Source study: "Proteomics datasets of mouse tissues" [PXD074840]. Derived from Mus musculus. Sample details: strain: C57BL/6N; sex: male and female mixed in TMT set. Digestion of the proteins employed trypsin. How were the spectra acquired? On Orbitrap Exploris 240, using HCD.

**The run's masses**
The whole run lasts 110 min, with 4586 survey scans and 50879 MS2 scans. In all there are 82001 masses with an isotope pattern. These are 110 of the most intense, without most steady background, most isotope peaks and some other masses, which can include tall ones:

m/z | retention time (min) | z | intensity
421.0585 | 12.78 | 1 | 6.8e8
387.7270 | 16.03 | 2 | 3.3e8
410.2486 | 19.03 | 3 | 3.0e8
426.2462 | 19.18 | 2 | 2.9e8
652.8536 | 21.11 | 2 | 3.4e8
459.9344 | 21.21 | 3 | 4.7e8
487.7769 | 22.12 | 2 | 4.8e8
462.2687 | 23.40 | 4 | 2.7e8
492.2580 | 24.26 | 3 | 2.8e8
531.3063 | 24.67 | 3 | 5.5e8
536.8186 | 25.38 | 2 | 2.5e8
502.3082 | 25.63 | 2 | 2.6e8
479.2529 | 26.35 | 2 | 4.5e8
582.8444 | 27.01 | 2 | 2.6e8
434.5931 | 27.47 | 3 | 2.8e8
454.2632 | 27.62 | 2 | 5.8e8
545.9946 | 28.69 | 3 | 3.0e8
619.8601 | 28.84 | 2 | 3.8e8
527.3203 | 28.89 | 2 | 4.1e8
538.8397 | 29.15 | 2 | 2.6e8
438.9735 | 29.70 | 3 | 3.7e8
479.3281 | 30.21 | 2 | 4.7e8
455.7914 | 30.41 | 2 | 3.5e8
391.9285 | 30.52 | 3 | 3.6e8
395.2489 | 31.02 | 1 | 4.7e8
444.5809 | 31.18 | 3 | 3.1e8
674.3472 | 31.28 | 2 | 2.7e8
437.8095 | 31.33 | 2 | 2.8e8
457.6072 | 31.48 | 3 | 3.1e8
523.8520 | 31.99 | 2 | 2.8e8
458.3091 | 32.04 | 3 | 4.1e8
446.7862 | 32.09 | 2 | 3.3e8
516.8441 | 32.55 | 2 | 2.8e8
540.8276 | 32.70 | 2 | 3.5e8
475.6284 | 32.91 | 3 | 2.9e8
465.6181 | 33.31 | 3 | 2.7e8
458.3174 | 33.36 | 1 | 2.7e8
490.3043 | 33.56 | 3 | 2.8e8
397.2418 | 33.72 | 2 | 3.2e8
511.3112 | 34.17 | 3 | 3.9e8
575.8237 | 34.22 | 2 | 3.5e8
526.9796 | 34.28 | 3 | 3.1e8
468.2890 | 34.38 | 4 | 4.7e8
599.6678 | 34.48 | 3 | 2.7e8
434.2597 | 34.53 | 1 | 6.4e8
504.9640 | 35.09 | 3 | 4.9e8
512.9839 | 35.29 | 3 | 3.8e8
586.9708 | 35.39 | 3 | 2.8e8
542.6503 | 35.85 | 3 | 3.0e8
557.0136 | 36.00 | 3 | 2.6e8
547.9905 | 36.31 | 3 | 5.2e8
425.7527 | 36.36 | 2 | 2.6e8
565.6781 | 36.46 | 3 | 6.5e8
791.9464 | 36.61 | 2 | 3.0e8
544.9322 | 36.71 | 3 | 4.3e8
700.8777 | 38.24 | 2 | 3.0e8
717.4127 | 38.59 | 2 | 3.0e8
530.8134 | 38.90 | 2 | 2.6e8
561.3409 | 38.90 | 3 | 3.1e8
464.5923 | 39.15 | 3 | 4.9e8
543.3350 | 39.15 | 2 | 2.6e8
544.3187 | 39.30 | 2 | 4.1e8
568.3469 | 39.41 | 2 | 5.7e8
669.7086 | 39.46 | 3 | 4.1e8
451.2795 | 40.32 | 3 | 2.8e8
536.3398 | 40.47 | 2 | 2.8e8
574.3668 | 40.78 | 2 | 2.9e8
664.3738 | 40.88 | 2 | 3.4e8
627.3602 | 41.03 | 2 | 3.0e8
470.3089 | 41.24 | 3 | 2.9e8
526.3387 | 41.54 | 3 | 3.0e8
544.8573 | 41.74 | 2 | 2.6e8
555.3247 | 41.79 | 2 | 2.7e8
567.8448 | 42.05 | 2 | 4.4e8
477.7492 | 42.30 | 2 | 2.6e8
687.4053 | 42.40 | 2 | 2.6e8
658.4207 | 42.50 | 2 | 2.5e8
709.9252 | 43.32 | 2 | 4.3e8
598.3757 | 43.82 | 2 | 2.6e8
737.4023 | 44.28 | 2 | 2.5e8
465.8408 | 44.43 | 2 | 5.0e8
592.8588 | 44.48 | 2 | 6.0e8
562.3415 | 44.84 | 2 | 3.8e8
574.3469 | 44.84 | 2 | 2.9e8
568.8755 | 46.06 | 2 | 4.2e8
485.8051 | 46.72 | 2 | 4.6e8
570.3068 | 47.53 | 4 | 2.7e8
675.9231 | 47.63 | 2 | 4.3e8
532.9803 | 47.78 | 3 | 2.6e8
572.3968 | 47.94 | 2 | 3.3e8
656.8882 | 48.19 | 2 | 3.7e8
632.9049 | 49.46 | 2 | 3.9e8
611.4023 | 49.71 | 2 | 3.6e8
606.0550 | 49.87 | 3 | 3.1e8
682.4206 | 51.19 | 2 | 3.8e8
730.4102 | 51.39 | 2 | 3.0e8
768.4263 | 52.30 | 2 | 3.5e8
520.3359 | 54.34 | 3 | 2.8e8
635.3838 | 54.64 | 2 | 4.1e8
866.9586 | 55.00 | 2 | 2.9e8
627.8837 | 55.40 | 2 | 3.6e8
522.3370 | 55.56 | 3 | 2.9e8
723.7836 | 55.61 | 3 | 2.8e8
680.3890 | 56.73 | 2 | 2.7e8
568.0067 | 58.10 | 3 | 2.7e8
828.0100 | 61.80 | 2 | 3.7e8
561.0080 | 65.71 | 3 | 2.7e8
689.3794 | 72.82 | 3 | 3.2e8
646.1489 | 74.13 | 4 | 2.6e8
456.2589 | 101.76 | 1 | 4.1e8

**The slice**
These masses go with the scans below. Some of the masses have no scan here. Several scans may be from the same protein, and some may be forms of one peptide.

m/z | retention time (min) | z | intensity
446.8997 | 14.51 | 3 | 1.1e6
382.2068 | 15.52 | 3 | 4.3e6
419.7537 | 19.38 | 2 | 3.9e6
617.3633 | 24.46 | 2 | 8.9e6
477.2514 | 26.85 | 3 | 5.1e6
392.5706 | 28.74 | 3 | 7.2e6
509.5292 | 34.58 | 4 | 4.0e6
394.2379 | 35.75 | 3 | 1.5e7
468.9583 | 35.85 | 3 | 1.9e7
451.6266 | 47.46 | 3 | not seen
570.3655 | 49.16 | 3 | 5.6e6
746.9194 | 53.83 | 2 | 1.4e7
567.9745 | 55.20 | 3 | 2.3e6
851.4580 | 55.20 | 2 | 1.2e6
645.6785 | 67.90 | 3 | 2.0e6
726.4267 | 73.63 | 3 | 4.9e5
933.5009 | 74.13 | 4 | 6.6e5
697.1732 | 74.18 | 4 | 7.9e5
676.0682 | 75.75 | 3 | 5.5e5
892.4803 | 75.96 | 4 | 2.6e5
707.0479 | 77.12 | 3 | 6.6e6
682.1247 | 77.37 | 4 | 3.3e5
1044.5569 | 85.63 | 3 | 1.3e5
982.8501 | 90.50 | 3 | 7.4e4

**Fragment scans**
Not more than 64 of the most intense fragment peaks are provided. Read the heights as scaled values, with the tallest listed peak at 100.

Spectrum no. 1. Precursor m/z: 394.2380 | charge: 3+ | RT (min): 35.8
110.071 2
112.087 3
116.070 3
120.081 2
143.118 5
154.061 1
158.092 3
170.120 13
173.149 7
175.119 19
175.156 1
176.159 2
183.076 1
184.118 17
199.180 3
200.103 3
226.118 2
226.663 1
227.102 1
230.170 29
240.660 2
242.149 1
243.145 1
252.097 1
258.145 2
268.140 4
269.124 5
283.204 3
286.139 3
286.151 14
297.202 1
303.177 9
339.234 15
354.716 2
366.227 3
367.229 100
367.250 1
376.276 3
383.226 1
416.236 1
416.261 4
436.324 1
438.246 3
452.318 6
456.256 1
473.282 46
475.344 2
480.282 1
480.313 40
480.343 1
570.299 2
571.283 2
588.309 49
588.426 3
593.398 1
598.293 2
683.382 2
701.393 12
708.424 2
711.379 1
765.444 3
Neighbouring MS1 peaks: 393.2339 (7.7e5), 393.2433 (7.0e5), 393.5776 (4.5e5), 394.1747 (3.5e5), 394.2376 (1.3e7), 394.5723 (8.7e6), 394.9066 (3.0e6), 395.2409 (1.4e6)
Explained peaks:
mz,ion
367.229,b1+
588.309,y5+
473.282,y4+
480.313,b2+
230.170,cleaved tag
175.119,y1+
184.118,b1++
339.234,a1+
286.151,y2-NH3+
701.393,y6+
303.177,y2+
452.318,a2+
416.261,y3+
286.139,internal-LDG
158.092,y1-NH3+
112.087,imm R-NH3
765.444,b5+
571.283,y5-NH3+
683.382,y6-H2O+
570.299,y5-H2O+
240.660,b2++
708.424,b4+
110.071,imm H
354.716,b4++
383.226,b5++
593.398,b3+
242.149,internal-IQ
297.202,b3++
456.256,y4-NH3+
Proposed peptide: [TMT6plex]-HLLDGIQR
ID confidence: very high, 99%
From: Cysteine sulfinic acid decarboxylase (Csad, Q9DBE0)

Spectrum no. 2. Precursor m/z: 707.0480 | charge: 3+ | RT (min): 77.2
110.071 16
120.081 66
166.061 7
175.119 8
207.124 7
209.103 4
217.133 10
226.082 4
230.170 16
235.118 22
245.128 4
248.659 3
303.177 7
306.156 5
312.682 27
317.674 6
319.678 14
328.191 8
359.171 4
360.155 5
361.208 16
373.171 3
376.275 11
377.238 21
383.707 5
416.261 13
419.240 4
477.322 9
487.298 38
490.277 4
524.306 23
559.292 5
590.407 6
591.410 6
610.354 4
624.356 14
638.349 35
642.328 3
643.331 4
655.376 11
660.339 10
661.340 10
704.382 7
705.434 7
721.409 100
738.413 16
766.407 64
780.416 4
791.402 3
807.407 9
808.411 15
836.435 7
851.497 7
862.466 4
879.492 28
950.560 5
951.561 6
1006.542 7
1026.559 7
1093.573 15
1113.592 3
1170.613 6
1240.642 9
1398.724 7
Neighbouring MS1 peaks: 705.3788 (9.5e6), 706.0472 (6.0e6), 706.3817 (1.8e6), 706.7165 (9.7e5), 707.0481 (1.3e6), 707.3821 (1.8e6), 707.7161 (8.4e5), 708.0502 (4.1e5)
Explained peaks:
mz,ion
721.409,y7+
120.081,imm F
766.407,b4+
487.298,y5+
638.349,b3+
879.492,b5+
312.682,y6++
524.306,b2+
235.118,internal-PH
377.238,b1+
230.170,cleaved tag
361.208,y7++
738.413,a4+
110.071,imm H
808.411,b12-NH3++
1093.573,y11+
624.356,y6+
416.261,y4+
1240.642,y12+
175.119,y1+
207.124,internal-PH-CO
836.435,y8+
1026.559,b6+
851.497,a5+
1398.724,b10+
303.177,y3+
1006.542,y10+
704.382,y7-NH3+
1170.613,b8+
306.156,internal-PHA
209.103,internal-HA
862.466,b5-NH3+
419.240,internal-PHAL
490.277,internal-PHALA
610.354,a3+
373.171,internal-SGLD
1113.592,b7+
Proposed peptide: [TMT6plex]-FFNQLFSGLDPHALAGR
ID confidence: very high, 99%
From: Cysteine sulfinic acid decarboxylase (Csad, Q9DBE0)

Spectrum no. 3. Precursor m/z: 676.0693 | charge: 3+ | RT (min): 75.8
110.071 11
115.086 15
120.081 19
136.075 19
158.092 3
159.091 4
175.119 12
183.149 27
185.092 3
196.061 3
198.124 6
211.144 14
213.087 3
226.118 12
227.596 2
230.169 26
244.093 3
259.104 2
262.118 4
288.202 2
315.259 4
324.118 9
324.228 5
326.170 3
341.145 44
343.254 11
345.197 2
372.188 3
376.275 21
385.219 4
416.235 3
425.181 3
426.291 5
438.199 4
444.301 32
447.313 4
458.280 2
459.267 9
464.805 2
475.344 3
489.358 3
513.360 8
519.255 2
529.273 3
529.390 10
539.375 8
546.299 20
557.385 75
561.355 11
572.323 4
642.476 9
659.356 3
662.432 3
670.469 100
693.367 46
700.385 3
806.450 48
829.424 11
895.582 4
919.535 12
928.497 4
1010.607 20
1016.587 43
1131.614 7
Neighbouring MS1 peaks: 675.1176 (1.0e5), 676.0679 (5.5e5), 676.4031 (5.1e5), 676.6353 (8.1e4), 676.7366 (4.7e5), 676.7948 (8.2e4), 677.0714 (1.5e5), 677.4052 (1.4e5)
Explained peaks:
mz,ion
670.469,b4+
557.385,b3+
806.450,y7+
693.367,y6+
341.145,internal-PQD
1016.587,y9+
444.301,b2+
183.149,internal-IP-CO
230.169,cleaved tag
1010.607,b7+
546.299,y5+
120.081,imm F
211.144,internal-IP
175.119,y1+
919.535,y8+
226.118,internal-PQ
343.254,b1+
529.390,a3+
459.267,y4+
642.476,a4+
539.375,b3-H2O+
1131.614,y10+
198.124,internal-PQ-CO
426.291,b2-H2O+
324.228,internal-IIP
315.259,a1+
895.582,b6+
385.219,y3-NH3+
438.199,internal-PQDP
244.093,internal-QD
185.092,internal-DP-CO
213.087,internal-DP
158.092,y1-NH3+
372.188,internal-SGNL
529.273,y5-NH3+
326.170,internal-DPI
259.104,internal-SGN
288.202,y2+
Proposed peptide: [TMT6plex]-LTIIPQDPILFSGNLR
ID confidence: very high, 99%
From: ATP-binding cassette sub-family C member 2 (Abcc2, Q8VI47)

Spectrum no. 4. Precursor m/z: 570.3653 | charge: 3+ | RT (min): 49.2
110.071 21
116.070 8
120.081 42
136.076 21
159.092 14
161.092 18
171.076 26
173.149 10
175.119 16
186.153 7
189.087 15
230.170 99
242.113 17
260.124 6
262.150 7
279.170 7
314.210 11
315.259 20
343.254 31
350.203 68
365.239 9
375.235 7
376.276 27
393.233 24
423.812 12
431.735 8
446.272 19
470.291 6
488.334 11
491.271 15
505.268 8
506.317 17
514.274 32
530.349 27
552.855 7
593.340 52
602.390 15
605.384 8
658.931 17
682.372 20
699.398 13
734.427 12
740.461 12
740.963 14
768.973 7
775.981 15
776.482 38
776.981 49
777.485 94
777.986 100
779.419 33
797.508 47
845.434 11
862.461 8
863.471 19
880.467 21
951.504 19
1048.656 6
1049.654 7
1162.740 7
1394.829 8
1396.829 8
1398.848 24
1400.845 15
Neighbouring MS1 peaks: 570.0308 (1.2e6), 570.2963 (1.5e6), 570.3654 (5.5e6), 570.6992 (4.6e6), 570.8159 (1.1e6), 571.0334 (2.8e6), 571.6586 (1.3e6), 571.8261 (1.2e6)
Explained peaks:
mz,ion
230.170,cleaved tag
376.276,y1+
393.233,b1+
136.076,imm Y
863.471,b5+
506.317,b2+
658.931,y7++
602.390,y6++
423.812,y3++
734.427,b4+
488.334,y4++
365.239,a1+
605.384,b3+
552.855,y5++
Proposed peptide: [TMT6plex]-YLVEEIK[TMT6plex]K[TMT6plex]
ID confidence: high, 90%
From: Cysteine sulfinic acid decarboxylase (Csad, Q9DBE0)

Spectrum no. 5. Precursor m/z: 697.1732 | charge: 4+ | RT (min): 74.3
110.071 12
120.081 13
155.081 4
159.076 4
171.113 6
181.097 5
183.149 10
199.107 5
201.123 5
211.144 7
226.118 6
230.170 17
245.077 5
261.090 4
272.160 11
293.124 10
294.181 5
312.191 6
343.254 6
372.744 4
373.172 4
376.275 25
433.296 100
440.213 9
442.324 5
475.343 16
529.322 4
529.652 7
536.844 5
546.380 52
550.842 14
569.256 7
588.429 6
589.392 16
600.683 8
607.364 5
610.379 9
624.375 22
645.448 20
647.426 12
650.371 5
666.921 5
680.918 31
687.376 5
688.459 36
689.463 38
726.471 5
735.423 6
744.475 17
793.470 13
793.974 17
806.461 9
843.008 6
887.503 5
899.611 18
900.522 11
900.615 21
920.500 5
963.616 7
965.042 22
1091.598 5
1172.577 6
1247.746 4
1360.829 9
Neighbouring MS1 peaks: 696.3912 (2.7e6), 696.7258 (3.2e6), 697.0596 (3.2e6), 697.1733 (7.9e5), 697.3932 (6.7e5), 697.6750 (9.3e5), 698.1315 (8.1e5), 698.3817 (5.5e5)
Explained peaks:
mz,ion
433.296,y2+
546.380,y3+
680.918,b10++
376.275,y1+
624.375,b9++
965.042,b15++
645.448,y4+
230.170,cleaved tag
793.974,b12++ isotope
550.842,b8++
120.081,imm F
793.470,b12++
110.071,imm H
900.522,b14++
183.149,internal-LP-CO
1360.829,b10+
440.213,internal-PQVD
600.683,b14+++
569.256,internal-PQVDE
211.144,internal-LP
963.616,b7+
529.652,b12+++ isotope
226.118,internal-PQ
171.113,internal-GI
343.254,b1+
843.008,b13++
201.123,internal-VT
245.077,internal-DE
1247.746,b9+
529.322,b12+++
Proposed peptide: [TMT6plex]-ILVTHGIHFLPQVDEIVVLGK[TMT6plex]
ID confidence: very high, 99%
From: ATP-binding cassette sub-family C member 2 (Abcc2, Q8VI47)
Another precursor seems to contribute: [TMT6plex]-IVFVPGC[Carbamidomethyl]SVPLTIVK[TMT6plex], charge 3, m/z 696.43; its peaks: b2+ 442.324, y2+ 475.343, y3+ 588.429, b3+ 589.392, b4+ 688.459, y6+ 899.611

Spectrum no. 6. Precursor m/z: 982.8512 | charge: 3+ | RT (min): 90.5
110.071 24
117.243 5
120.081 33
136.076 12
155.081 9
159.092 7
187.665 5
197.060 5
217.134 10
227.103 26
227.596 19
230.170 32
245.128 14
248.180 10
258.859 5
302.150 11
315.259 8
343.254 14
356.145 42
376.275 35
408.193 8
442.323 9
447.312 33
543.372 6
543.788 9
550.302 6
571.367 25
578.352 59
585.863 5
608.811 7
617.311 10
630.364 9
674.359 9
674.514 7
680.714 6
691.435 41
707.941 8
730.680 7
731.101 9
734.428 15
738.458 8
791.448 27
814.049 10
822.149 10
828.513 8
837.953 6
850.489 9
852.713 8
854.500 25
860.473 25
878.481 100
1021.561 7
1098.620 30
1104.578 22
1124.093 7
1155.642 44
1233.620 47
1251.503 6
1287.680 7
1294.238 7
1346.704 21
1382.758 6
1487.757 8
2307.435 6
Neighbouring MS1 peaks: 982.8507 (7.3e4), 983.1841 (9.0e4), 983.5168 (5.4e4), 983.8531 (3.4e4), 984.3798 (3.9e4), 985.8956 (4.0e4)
Explained peaks:
mz,ion
878.481,b6+
578.352,y3+
1233.620,b9+
1155.642,y8+
356.145,internal-PEE
691.435,y4+
376.275,y1+
447.312,y2+
120.081,imm F
230.170,cleaved tag
1098.620,y7+
791.448,b5+
227.103,internal-PE
571.367,b3+
860.473,b6-H2O+
854.500,y5+
1104.578,b8+
1346.704,b10+
734.428,b4+
343.254,b1+
245.128,internal-PF
136.076,imm Y
302.150,internal-GPF
217.134,internal-PF-CO
850.489,a6+
442.323,b2+
155.081,internal-GP
315.259,a1+
408.193,internal-PFY
1487.757,y11+
543.372,a3+
Proposed peptide: [TMT6plex]-IVEYGSPEELLSNMGPFYLMAK[TMT6plex]
ID confidence: very high, 99%
From: ATP-binding cassette sub-family C member 2 (Abcc2, Q8VI47)

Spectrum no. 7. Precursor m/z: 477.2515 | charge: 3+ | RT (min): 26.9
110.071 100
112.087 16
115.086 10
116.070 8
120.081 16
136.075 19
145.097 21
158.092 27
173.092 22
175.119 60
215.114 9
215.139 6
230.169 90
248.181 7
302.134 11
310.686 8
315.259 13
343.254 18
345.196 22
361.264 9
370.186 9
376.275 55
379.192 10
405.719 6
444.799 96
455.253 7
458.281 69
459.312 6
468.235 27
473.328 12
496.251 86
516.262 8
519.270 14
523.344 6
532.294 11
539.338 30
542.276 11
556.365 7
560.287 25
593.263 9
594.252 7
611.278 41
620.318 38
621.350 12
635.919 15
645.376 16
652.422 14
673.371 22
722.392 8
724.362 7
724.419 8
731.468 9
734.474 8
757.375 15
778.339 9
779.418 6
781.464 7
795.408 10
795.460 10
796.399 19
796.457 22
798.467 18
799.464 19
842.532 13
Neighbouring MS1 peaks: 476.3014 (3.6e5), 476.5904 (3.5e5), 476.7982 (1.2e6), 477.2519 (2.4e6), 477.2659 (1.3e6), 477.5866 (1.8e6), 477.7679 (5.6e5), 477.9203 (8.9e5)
Explained peaks:
mz,ion
110.071,imm H
230.169,cleaved tag
175.119,y1+
620.318,y5+
158.092,y1-NH3+
560.287,b4+
345.196,b1+
673.371,b5+
112.087,imm R-NH3
645.376,a5+
757.375,y6+
519.270,y4+
532.294,a4+
542.276,b4-H2O+
379.192,y6++
370.186,y6-H2O++
405.719,b6++
Proposed peptide: [TMT6plex]-N[Deamidated]GGTLHTC[Carbamidomethyl]ALR
ID confidence: very high, 99%
From: NADPH-dependent 3-keto-steroid reductase Hsd3b4 (Hsd3b4, Q61767) (or a close relative)

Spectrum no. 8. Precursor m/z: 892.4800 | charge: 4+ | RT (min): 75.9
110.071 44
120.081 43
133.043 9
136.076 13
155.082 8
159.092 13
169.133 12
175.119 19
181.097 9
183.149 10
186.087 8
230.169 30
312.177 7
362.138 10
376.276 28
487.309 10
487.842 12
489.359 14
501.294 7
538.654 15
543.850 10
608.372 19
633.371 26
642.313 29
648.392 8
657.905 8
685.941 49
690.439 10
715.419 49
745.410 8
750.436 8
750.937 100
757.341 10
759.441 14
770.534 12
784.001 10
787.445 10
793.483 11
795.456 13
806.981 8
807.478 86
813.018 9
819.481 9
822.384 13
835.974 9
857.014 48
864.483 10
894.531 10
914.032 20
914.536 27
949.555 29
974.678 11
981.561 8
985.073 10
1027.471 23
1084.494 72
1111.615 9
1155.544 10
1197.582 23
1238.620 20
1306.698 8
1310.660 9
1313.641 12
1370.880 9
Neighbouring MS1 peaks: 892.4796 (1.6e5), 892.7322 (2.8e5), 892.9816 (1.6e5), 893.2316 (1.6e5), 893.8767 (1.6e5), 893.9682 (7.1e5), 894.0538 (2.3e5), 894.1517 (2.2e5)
Explained peaks:
mz,ion
750.937,b10++
807.478,b11++
1084.494,y11+
715.419,b9++
857.014,b12++
110.071,imm H
230.169,cleaved tag
949.555,b14++
642.313,y5+
914.536,b13++ isotope
1027.471,y10+
1197.582,y12+
914.032,b13++
608.372,b7++
175.119,y1+
985.073,b15++
487.309,b5++
543.850,b6++
757.341,y6+
1310.660,y13+
133.043,imm C(cam)
186.087,internal-NA
657.905,b8++
312.177,y2+
Proposed peptide: [TMT6plex]-GDITK[TMT6plex]LEVDAIVNAANSSLLGGGGVDGC[Carbamidomethyl]IHR
ID confidence: very high, 99%
From: ADP-ribose glycohydrolase MACROD1 (Macrod1, Q922B1)

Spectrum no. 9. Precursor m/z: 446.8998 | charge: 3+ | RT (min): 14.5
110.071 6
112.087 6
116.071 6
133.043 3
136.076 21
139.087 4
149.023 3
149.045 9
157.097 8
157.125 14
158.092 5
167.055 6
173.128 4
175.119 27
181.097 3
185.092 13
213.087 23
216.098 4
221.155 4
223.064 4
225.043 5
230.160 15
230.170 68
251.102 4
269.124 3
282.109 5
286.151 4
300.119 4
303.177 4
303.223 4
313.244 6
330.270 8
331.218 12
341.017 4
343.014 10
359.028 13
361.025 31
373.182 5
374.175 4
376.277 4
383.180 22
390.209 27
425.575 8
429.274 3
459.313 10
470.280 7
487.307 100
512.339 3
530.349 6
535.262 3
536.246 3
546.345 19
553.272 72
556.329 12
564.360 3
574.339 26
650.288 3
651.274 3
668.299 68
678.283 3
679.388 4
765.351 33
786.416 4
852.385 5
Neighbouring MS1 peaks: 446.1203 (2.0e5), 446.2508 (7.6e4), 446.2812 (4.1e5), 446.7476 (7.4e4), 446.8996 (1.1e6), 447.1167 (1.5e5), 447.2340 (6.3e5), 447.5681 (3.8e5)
Explained peaks:
mz,ion
487.307,b2+
553.272,y4+
668.299,y5+
230.170,cleaved tag
765.351,y6+
390.209,y3+
175.119,y1+
574.339,b3+
213.087,internal-PD
383.180,y6++
136.076,imm Y
546.345,a3+
185.092,internal-SP
556.329,b3-H2O+
459.313,a2+
330.270,a1+
157.097,internal-SP-CO
470.280,b2-NH3+
112.087,imm R-NH3
282.109,internal-SPD-H2O
373.182,y3-NH3+
852.385,y7+
158.092,y1-NH3+
786.416,b5+
303.177,y2+
216.098,internal-SQ
286.151,y2-NH3+
300.119,internal-SPD
374.175,y6-H2O++
251.102,internal-YS
651.274,y5-NH3+
535.262,y4-H2O+
650.288,y5-H2O+
536.246,y4-NH3+
Proposed peptide: K[TMT6plex]ESPDYSQR
ID confidence: high, 85%
Competing matches: [TMT6plex]-KESPDYSQR [very low, 10%]
From: Cysteine sulfinic acid decarboxylase (Csad, Q9DBE0)

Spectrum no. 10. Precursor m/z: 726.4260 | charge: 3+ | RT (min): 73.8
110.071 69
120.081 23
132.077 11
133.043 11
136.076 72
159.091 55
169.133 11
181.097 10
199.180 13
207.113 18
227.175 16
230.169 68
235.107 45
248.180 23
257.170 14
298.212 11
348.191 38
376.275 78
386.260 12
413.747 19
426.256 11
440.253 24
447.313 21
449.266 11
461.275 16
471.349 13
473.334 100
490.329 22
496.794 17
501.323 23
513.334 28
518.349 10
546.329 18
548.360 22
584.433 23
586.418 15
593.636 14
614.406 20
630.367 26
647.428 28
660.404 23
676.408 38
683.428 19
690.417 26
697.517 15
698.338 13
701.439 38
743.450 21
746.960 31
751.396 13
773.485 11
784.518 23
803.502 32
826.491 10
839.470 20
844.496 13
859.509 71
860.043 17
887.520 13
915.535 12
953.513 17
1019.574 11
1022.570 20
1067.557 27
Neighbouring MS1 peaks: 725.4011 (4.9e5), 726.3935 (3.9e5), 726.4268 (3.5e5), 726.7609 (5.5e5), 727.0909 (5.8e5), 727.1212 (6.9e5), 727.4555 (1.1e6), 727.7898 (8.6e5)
Explained peaks:
mz,ion
473.334,y2+
376.275,y1+
136.076,imm Y
159.091,imm W
676.408,b3+
1067.557,b6+
784.518,y5+
120.081,imm F
490.329,b2+
839.470,b4+
953.513,b5+
586.418,y3+
Proposed peptide: [TMT6plex]-FIWYNNVINPTLPK[TMT6plex]
ID confidence: high, 90%
From: Pancreatic triacylglycerol lipase (Pnlip, Q6P8U6)

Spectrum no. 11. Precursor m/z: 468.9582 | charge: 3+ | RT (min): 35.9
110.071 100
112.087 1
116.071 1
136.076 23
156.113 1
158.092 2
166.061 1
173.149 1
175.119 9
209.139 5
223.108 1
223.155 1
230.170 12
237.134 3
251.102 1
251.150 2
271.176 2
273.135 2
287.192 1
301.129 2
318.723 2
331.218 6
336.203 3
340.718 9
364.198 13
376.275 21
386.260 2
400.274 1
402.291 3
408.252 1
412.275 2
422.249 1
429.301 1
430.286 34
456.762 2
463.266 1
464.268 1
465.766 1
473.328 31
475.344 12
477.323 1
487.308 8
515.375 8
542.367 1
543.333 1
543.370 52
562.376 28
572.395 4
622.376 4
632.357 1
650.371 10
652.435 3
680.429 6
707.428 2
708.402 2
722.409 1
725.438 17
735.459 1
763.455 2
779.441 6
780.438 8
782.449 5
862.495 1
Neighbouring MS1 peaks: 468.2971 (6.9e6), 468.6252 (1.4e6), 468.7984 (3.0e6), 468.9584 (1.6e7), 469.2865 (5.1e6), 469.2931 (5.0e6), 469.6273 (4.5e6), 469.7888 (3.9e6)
Explained peaks:
mz,ion
110.071,imm H
543.370,b3+
430.286,b2+
562.376,y3+
136.076,imm Y
376.275,y1+
725.438,y4+
475.344,y2+
230.170,cleaved tag
340.718,b4++
515.375,a3+
331.218,b1+
680.429,b4+
402.291,a2+
652.435,a4+
456.762,b6-H2O++
301.129,internal-HY
251.150,internal-IH
707.428,y4-H2O+
273.135,internal-HY-CO
412.275,b2-H2O+
251.102,internal-YS
862.495,y5+
465.766,b6++
223.155,internal-IH-CO
223.108,internal-YS-CO
422.249,b5++
Proposed peptide: [TMT6plex]-TVIHYSVK[TMT6plex]
ID confidence: very high, 99%
From: Cysteine sulfinic acid decarboxylase (Csad, Q9DBE0)

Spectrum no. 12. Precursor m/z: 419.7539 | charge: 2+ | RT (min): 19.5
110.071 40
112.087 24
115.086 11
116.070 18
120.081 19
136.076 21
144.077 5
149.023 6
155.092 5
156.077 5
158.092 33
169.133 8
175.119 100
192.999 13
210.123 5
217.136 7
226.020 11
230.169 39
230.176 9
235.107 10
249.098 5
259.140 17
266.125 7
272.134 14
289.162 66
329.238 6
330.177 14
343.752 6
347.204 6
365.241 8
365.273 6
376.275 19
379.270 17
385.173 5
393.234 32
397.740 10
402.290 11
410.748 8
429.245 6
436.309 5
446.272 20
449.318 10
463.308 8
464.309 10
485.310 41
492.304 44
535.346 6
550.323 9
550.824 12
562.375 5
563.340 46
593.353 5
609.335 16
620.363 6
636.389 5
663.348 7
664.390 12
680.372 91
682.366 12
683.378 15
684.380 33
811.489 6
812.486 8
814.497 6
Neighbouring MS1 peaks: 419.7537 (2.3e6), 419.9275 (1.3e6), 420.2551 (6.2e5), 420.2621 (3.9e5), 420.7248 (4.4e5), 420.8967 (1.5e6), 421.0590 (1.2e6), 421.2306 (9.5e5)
Explained peaks:
mz,ion
175.119,y1+
110.071,imm H
158.092,y1-NH3+
393.234,b3+
112.087,imm R-NH3
446.272,y4+
664.390,b6+
410.748,precursor-H2O++
365.241,a3+
429.245,y4-NH3+
593.353,b5+
Proposed peptide: HRVSLAR
ID confidence: moderate, 70%
Competing matches: something else [very low, 30%]
From: ATP-binding cassette sub-family C member 2 (Abcc2, Q8VI47), if the peptide is right

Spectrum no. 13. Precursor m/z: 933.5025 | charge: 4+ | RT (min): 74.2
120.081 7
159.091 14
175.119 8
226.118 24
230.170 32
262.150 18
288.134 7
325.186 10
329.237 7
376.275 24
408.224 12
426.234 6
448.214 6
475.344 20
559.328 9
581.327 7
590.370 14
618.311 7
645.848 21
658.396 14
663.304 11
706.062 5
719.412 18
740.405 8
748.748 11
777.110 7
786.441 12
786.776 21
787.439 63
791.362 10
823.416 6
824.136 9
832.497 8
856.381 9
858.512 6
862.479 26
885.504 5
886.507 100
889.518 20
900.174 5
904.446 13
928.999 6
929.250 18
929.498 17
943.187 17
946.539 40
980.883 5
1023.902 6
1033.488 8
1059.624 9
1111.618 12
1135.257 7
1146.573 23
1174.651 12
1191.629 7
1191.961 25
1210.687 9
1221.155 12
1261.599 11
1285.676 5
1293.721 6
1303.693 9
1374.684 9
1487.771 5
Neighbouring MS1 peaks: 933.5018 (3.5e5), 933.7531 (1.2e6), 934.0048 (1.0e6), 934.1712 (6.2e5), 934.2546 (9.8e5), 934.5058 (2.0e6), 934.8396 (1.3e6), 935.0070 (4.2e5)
Explained peaks:
mz,ion
230.170,cleaved tag
862.479,b15+++
1146.573,y10+
645.848,b6++
786.776,b13+++ isotope
929.250,precursor-NH3++++
262.150,y2+
943.187,b17+++
929.498,precursor-NH3++++ isotope
159.091,imm W
904.446,y8+
786.441,b13+++
1221.155,y19++
1261.599,y11+
663.304,y6+
748.748,b12+++
791.362,y7+
824.136,b14+++
1374.684,y12+
175.119,y1+
1033.488,y9+
581.327,b5++
329.237,b1+
618.311,b3+
448.214,y4+
823.416,b9++
928.999,precursor-H2O++++
1285.676,y20++
1487.771,y13+
900.174,b16+++
706.062,b11+++
980.883,b18+++
Proposed peptide: [TMT6plex]-VC[Carbamidomethyl]EWK[TMT6plex]EPEELK[TMT6plex]QLLDLELQSQGESR
ID confidence: very high, 99%
From: Cysteine sulfinic acid decarboxylase (Csad, Q9DBE0)
Another precursor seems to contribute: [TMT6plex]-ETVVEVPQVTWEDIGGLEDVK[TMT6plex], charge 3, m/z 934.17; its peaks: y1+ 376.275, y2+ 475.344, b3+ 559.328, y3+ 590.370, b4+ 658.396, y4+ 719.412, b5+ 787.439, y5+ 832.497, b6+ 886.507, y6+ 889.518, y7+ 946.539, y8+ 1059.624, b8+ 1111.618, y9+ 1174.651, b9+ 1210.687, y10+ 1303.693

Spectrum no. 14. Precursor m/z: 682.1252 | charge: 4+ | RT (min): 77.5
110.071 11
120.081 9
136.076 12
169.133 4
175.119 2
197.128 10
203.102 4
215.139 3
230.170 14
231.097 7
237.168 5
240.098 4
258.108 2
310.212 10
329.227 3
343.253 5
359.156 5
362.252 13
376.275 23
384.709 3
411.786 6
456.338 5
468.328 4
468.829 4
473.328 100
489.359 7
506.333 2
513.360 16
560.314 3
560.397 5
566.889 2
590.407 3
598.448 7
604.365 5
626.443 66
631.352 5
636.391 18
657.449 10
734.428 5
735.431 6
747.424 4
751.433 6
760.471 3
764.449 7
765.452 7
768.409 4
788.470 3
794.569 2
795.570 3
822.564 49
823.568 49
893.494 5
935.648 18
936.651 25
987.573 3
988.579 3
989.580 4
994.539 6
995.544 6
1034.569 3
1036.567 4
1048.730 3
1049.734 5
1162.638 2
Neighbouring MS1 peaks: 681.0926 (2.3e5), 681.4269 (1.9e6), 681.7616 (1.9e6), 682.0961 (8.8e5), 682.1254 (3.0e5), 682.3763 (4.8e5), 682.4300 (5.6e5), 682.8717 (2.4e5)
Explained peaks:
mz,ion
376.275,y1+
230.170,cleaved tag
110.071,imm H
489.359,y2+
788.470,b6+
590.407,y3+
Proposed peptide: [TMT6plex]-SSLISAMLGEMENVHGHITIK[TMT6plex]
ID confidence: low, 60%
Competing matches: something else [low, 40%]
From: ATP-binding cassette sub-family C member 2 (Abcc2, Q8VI47), if the peptide is right
Another precursor seems to contribute: [TMT6plex]-ILGIPVIITEQYPK[TMT6plex], charge 3, m/z 681.43; its peaks: b2+ 456.338, y2+ 473.328, b3+ 513.360, b4+ 626.443, y3+ 636.391, y4+ 764.449, b6+ 822.564, y5+ 893.494, b7+ 935.648, y6+ 994.539, b8+ 1048.730

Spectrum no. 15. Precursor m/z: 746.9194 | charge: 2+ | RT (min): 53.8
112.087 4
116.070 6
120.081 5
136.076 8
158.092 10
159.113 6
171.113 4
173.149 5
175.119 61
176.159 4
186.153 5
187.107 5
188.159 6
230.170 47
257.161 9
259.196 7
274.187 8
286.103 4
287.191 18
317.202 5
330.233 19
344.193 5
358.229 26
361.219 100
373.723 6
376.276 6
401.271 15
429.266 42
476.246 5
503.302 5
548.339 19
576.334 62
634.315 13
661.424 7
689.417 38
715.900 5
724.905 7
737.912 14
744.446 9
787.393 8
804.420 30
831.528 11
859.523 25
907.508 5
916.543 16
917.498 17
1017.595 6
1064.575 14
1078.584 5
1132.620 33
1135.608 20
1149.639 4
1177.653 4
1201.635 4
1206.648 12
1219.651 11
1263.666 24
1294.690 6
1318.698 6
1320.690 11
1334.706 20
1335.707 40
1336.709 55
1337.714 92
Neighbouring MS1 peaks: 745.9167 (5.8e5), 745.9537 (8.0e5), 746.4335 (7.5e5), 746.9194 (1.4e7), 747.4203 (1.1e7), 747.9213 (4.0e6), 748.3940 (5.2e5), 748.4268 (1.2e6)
Explained peaks:
mz,ion
361.219,y3+
576.334,b4+
175.119,y1+
230.170,cleaved tag
429.266,b3+
689.417,b5+
1132.620,b10+
804.420,y8+
358.229,b2+
859.523,b7+
1135.608,y11+
548.339,a4+
330.233,a2+
287.191,b1+
917.498,y9+
916.543,b8+
401.271,a3+
1064.575,y10+
737.912,precursor-H2O++
634.315,y6+
1206.648,y12+
1219.651,b11+
831.528,a7+
158.092,y1-NH3+
257.161,y2-NH3+
274.187,y2+
787.393,y8-NH3+
259.196,a1+
661.424,a5+
1017.595,b9+
159.113,internal-SV-CO
344.193,y3-NH3+
120.081,imm F
187.107,internal-SV
476.246,y4+
171.113,internal-LG
1201.635,b11-H2O+
112.087,imm R-NH3
Proposed peptide: [TMT6plex]-GAAFLGLGTDSVR
ID confidence: very high, 99%
From: Cysteine sulfinic acid decarboxylase (Csad, Q9DBE0)

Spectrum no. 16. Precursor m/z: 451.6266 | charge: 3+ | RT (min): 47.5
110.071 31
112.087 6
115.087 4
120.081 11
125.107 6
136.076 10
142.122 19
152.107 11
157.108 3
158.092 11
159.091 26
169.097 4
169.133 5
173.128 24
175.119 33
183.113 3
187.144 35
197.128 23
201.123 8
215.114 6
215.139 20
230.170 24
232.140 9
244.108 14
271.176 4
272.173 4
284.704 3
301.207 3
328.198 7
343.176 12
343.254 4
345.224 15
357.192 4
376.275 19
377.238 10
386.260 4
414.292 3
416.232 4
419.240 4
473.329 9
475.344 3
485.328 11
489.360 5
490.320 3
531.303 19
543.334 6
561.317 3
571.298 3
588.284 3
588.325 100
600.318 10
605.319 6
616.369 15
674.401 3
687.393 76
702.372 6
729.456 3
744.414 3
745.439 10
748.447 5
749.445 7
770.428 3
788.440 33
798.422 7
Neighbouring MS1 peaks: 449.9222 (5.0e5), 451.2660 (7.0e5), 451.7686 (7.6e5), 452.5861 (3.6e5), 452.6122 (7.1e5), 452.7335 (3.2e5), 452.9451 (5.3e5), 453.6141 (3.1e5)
Explained peaks:
mz,ion
110.071,imm H
230.170,cleaved tag
376.275,y1+
543.334,b3+
489.360,y2+
301.207,b1+
414.292,b2+
Proposed peptide: [TMT6plex]-ALELAHLK[TMT6plex]
ID confidence: low, 50%
Competing matches: something else [low, 50%]
From: ATP-binding cassette sub-family C member 2 (Abcc2, Q8VI47) (or a close relative), if the peptide is right

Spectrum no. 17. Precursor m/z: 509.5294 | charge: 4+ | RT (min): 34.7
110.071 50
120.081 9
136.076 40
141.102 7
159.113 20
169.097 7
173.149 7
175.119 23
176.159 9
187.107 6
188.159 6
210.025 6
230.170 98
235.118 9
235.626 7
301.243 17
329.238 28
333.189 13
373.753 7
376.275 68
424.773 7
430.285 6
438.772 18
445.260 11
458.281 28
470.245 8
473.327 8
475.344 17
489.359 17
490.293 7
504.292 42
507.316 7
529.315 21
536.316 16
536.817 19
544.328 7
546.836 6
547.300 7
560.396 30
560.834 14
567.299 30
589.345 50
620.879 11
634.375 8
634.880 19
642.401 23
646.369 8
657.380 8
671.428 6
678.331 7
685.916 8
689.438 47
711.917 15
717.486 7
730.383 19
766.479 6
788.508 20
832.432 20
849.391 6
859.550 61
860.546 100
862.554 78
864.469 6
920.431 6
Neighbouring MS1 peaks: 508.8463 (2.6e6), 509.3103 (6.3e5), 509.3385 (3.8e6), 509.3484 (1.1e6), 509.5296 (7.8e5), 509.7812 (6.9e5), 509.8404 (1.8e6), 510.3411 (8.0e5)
Explained peaks:
mz,ion
230.170,cleaved tag
110.071,imm H
589.345,b7++
504.292,b5++
136.076,imm Y
567.299,y5+
175.119,y1+
438.772,b4++
560.834,b6++
333.189,y3+
470.245,y4+
678.331,y6-NH3+
235.626,y4++
Proposed peptide: [TMT6plex]-K[TMT6plex]GTMMIGYQPHGTR
ID confidence: very high, 99%
From: Cysteine sulfinic acid decarboxylase (Csad, Q9DBE0)

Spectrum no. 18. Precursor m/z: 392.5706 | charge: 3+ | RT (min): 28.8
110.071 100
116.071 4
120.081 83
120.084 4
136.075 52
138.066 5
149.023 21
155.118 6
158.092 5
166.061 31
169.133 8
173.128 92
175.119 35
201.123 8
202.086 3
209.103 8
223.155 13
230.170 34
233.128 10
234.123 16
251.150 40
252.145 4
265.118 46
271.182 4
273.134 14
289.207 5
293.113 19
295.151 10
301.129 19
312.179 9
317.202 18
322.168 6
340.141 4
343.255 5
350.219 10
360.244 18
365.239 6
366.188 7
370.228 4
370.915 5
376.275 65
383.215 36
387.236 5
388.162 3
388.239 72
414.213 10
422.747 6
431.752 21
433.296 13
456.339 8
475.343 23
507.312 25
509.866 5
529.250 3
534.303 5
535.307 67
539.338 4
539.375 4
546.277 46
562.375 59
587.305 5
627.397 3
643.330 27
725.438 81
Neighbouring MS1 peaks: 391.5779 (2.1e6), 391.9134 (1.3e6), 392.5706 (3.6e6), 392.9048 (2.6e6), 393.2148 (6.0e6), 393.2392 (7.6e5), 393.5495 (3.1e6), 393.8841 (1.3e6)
Compared with scan 11, the neutral mass is about 229.16 Da lighter. The peaks in common include scan 11's y1+, y2+, y3+ and y4+. Shifted by that mass: scan 11's b2+ to 201.123.
Explained peaks:
mz,ion
110.071,imm H
173.128,a2+
725.438,y4+
376.275,y1+
562.375,y3+
136.075,imm Y
230.170,cleaved tag
475.343,y2+
431.752,y5++
350.219,internal-VIH
414.213,internal-IHY
201.123,b2+
422.747,y5-H2O++
388.162,internal-HYS
Proposed peptide: TVIHYSVK[TMT6plex]
ID confidence: very high, 99%
From: Cysteine sulfinic acid decarboxylase (Csad, Q9DBE0)

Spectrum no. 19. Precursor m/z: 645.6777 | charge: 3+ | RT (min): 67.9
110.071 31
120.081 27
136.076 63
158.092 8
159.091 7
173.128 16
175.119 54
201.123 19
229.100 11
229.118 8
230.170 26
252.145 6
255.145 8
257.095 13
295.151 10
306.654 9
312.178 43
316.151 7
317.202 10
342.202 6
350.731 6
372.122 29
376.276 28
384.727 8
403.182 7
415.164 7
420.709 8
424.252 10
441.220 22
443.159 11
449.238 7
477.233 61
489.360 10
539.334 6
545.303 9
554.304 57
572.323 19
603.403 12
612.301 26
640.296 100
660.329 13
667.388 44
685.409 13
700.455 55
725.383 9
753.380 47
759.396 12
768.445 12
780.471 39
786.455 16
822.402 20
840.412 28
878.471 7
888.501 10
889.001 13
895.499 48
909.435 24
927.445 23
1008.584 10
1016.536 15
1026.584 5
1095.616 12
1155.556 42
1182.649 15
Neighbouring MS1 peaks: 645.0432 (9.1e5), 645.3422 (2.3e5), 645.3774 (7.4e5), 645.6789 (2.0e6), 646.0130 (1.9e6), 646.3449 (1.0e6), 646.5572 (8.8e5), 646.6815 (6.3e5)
Explained peaks:
mz,ion
640.296,b3+
136.076,imm Y
477.233,b2+
554.304,y4+
175.119,y1+
895.499,y7+
753.380,b4+
667.388,y5+
312.178,y2+
1155.556,b8+
780.471,y6+
110.071,imm H
840.412,b5+
230.170,cleaved tag
612.301,a3+
909.435,b6-H2O+
927.445,b6+
441.220,y3+
822.402,b5-H2O+
201.123,internal-LS
173.128,internal-LS-CO
1182.649,y10+
1095.616,y9+
317.202,b1+
295.151,y2-NH3+
1008.584,y8+
725.383,a4+
229.118,internal-LD
158.092,y1-NH3+
449.238,a2+
316.151,internal-SLD
403.182,internal-SSLD
878.471,y7-NH3+
342.202,internal-LDL
Proposed peptide: [TMT6plex]-SC[Carbamidomethyl]YLSSLDLLLEHR
ID confidence: very high, 99%
From: ADP-ribose glycohydrolase MACROD1 (Macrod1, Q922B1)

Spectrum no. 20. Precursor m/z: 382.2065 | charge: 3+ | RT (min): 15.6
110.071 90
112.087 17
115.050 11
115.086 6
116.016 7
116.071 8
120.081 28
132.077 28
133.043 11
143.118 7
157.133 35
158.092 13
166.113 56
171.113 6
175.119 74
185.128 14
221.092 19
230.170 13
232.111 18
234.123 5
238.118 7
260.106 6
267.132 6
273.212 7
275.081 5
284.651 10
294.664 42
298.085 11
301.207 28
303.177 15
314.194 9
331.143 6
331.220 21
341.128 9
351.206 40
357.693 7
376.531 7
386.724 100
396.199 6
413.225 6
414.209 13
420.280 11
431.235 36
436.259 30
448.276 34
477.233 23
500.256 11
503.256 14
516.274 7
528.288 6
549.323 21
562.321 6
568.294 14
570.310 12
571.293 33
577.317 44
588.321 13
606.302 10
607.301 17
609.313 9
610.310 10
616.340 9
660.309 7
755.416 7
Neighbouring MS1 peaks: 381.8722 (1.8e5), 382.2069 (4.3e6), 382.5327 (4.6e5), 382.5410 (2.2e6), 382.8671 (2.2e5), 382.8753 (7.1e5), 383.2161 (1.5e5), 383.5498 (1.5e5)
Explained peaks:
mz,ion
110.071,imm H
175.119,y1+
577.317,b3+
431.235,y3+
448.276,b2+
301.207,b1+
120.081,imm F
477.233,b6-NH3++
549.323,a3+
112.087,imm R-NH3
303.177,y2+
568.294,y4+
230.170,cleaved tag
414.209,y3-NH3+
158.092,y1-NH3+
420.280,a2+
284.651,y4++
376.531,precursor-NH3+++
357.693,b4++
273.212,a1+
413.225,y3-H2O+
Proposed peptide: [TMT6plex]-AFEHQQR
ID confidence: very high, 99%
From: ATP-binding cassette sub-family C member 2 (Abcc2, Q8VI47)

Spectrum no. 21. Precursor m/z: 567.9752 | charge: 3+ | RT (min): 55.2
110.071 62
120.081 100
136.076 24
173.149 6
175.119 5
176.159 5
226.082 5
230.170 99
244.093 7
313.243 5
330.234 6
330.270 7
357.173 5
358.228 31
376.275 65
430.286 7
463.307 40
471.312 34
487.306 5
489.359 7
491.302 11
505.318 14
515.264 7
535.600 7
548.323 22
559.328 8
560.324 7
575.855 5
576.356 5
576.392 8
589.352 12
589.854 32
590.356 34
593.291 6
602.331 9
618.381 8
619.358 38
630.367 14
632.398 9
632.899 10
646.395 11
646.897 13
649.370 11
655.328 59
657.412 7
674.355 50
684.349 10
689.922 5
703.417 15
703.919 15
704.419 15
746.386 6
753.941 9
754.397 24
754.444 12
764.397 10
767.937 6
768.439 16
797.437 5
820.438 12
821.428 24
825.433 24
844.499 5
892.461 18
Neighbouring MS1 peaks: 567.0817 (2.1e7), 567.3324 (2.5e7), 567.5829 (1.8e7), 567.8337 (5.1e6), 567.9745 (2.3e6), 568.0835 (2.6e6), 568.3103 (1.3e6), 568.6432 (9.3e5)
Explained peaks:
mz,ion
120.081,imm F
230.170,cleaved tag
376.275,y1+
655.328,b3+
754.397,b4+
825.433,b5+
136.076,imm Y
548.323,y3+
491.302,y2+
649.370,y4+
764.397,y5+
746.386,y5-H2O+
797.437,a5+
Proposed peptide: [TMT6plex]-FYDVALDTGDK[TMT6plex]
ID confidence: very high, 99%
From: Cysteine sulfinic acid decarboxylase (Csad, Q9DBE0)

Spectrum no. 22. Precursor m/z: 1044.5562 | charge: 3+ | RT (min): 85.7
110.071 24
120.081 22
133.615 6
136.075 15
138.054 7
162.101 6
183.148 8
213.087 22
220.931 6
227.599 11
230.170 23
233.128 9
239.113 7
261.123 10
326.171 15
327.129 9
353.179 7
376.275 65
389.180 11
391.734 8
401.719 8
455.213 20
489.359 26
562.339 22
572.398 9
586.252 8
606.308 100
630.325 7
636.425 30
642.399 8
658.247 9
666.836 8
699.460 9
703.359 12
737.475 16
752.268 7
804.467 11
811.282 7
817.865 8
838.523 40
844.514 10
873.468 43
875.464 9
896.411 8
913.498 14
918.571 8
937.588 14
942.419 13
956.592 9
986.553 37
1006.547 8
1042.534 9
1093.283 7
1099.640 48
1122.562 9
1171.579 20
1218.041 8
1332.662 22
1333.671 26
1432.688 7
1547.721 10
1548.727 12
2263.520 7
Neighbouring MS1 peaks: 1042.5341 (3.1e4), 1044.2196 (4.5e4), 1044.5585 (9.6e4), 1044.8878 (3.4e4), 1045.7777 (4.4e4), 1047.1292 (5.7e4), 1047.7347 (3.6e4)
Explained peaks:
mz,ion
376.275,y1+
1099.640,b8+
873.468,b6+
986.553,b7+
1333.671,y11+ isotope
230.170,cleaved tag
1332.662,y11+
562.339,y3+
455.213,internal-PDLE
326.171,internal-LPD
804.467,y5+
327.129,internal-PGGD
642.399,b4+
666.836,y11++
586.252,internal-PDLEM
1006.547,y7+
Proposed peptide: [TMT6plex]-VIEAC[Carbamidomethyl]ALLPDLEMLPGGDMAEIGEK[TMT6plex] selected as M+2
ID confidence: high, 90%
From: ATP-binding cassette sub-family C member 2 (Abcc2, Q8VI47)

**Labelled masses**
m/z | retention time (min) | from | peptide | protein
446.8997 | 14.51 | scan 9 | K[TMT6plex]ESPDYSQR (site uncertain) | Csad
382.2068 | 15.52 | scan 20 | [TMT6plex]-AFEHQQR | Abcc2
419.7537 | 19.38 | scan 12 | HRVSLAR (uncertain) | Abcc2, if the peptide is right
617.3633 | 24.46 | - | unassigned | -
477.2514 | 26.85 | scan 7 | [TMT6plex]-N[Deamidated]GGTLHTC[Carbamidomethyl]ALR | Hsd3b4 (or a close relative)
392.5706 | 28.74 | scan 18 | TVIHYSVK[TMT6plex] | Csad
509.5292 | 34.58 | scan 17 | [TMT6plex]-K[TMT6plex]GTMMIGYQPHGTR | Csad
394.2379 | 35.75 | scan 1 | [TMT6plex]-HLLDGIQR | Csad
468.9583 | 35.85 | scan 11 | [TMT6plex]-TVIHYSVK[TMT6plex] | Csad
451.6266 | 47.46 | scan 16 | [TMT6plex]-ALELAHLK[TMT6plex] (uncertain) | Abcc2 (or a close relative), if the peptide is right
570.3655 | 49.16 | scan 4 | [TMT6plex]-YLVEEIK[TMT6plex]K[TMT6plex] | Csad
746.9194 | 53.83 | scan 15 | [TMT6plex]-GAAFLGLGTDSVR | Csad
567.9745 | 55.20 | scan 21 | [TMT6plex]-FYDVALDTGDK[TMT6plex] | Csad
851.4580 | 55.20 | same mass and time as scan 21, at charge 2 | [TMT6plex]-FYDVALDTGDK[TMT6plex] | Csad
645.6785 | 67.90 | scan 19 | [TMT6plex]-SC[Carbamidomethyl]YLSSLDLLLEHR | Macrod1
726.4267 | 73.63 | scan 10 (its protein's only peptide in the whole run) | [TMT6plex]-FIWYNNVINPTLPK[TMT6plex] | Pnlip (rests on one peptide)
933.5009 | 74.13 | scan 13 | [TMT6plex]-VC[Carbamidomethyl]EWK[TMT6plex]EPEELK[TMT6plex]QLLDLELQSQGESR | Csad
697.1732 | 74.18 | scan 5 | [TMT6plex]-ILVTHGIHFLPQVDEIVVLGK[TMT6plex] | Abcc2
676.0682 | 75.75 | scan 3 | [TMT6plex]-LTIIPQDPILFSGNLR | Abcc2
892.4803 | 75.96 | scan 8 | [TMT6plex]-GDITK[TMT6plex]LEVDAIVNAANSSLLGGGGVDGC[Carbamidomethyl]IHR | Macrod1
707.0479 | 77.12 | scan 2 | [TMT6plex]-FFNQLFSGLDPHALAGR | Csad
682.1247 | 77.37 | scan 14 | [TMT6plex]-SSLISAMLGEMENVHGHITIK[TMT6plex] (uncertain) | Abcc2, if the peptide is right
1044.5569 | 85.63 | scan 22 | [TMT6plex]-VIEAC[Carbamidomethyl]ALLPDLEMLPGGDMAEIGEK[TMT6plex] selected as M+2 | Abcc2
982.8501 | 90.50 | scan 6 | [TMT6plex]-IVEYGSPEELLSNMGPFYLMAK[TMT6plex] | Abcc2

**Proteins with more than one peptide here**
- Scans 1, 2, 4, 9, 11, 13, 15, 17, 18 and 21: 9 peptides of Cysteine sulfinic acid decarboxylase (Csad, Q9DBE0). These scans cover residues 43-67, 76-83, 89-105, 197-209, 288-295, 342-352, 390-397, 425-433 and 448-461 of its 493 residues.
- Scans 3, 5, 6, 20 and 22: 5 peptides of ATP-binding cassette sub-family C member 2 (Abcc2, Q8VI47). These scans cover residues 731-755, 814-834, 1173-1179, 1375-1390 and 1510-1531 of its 1543 residues. Scans 12, 14 and 16 may belong here too.
- Scans 8 and 19: 2 peptides of ADP-ribose glycohydrolase MACROD1 (Macrod1, Q922B1). These scans cover residues 157-187 and 243-256 of its 323 residues.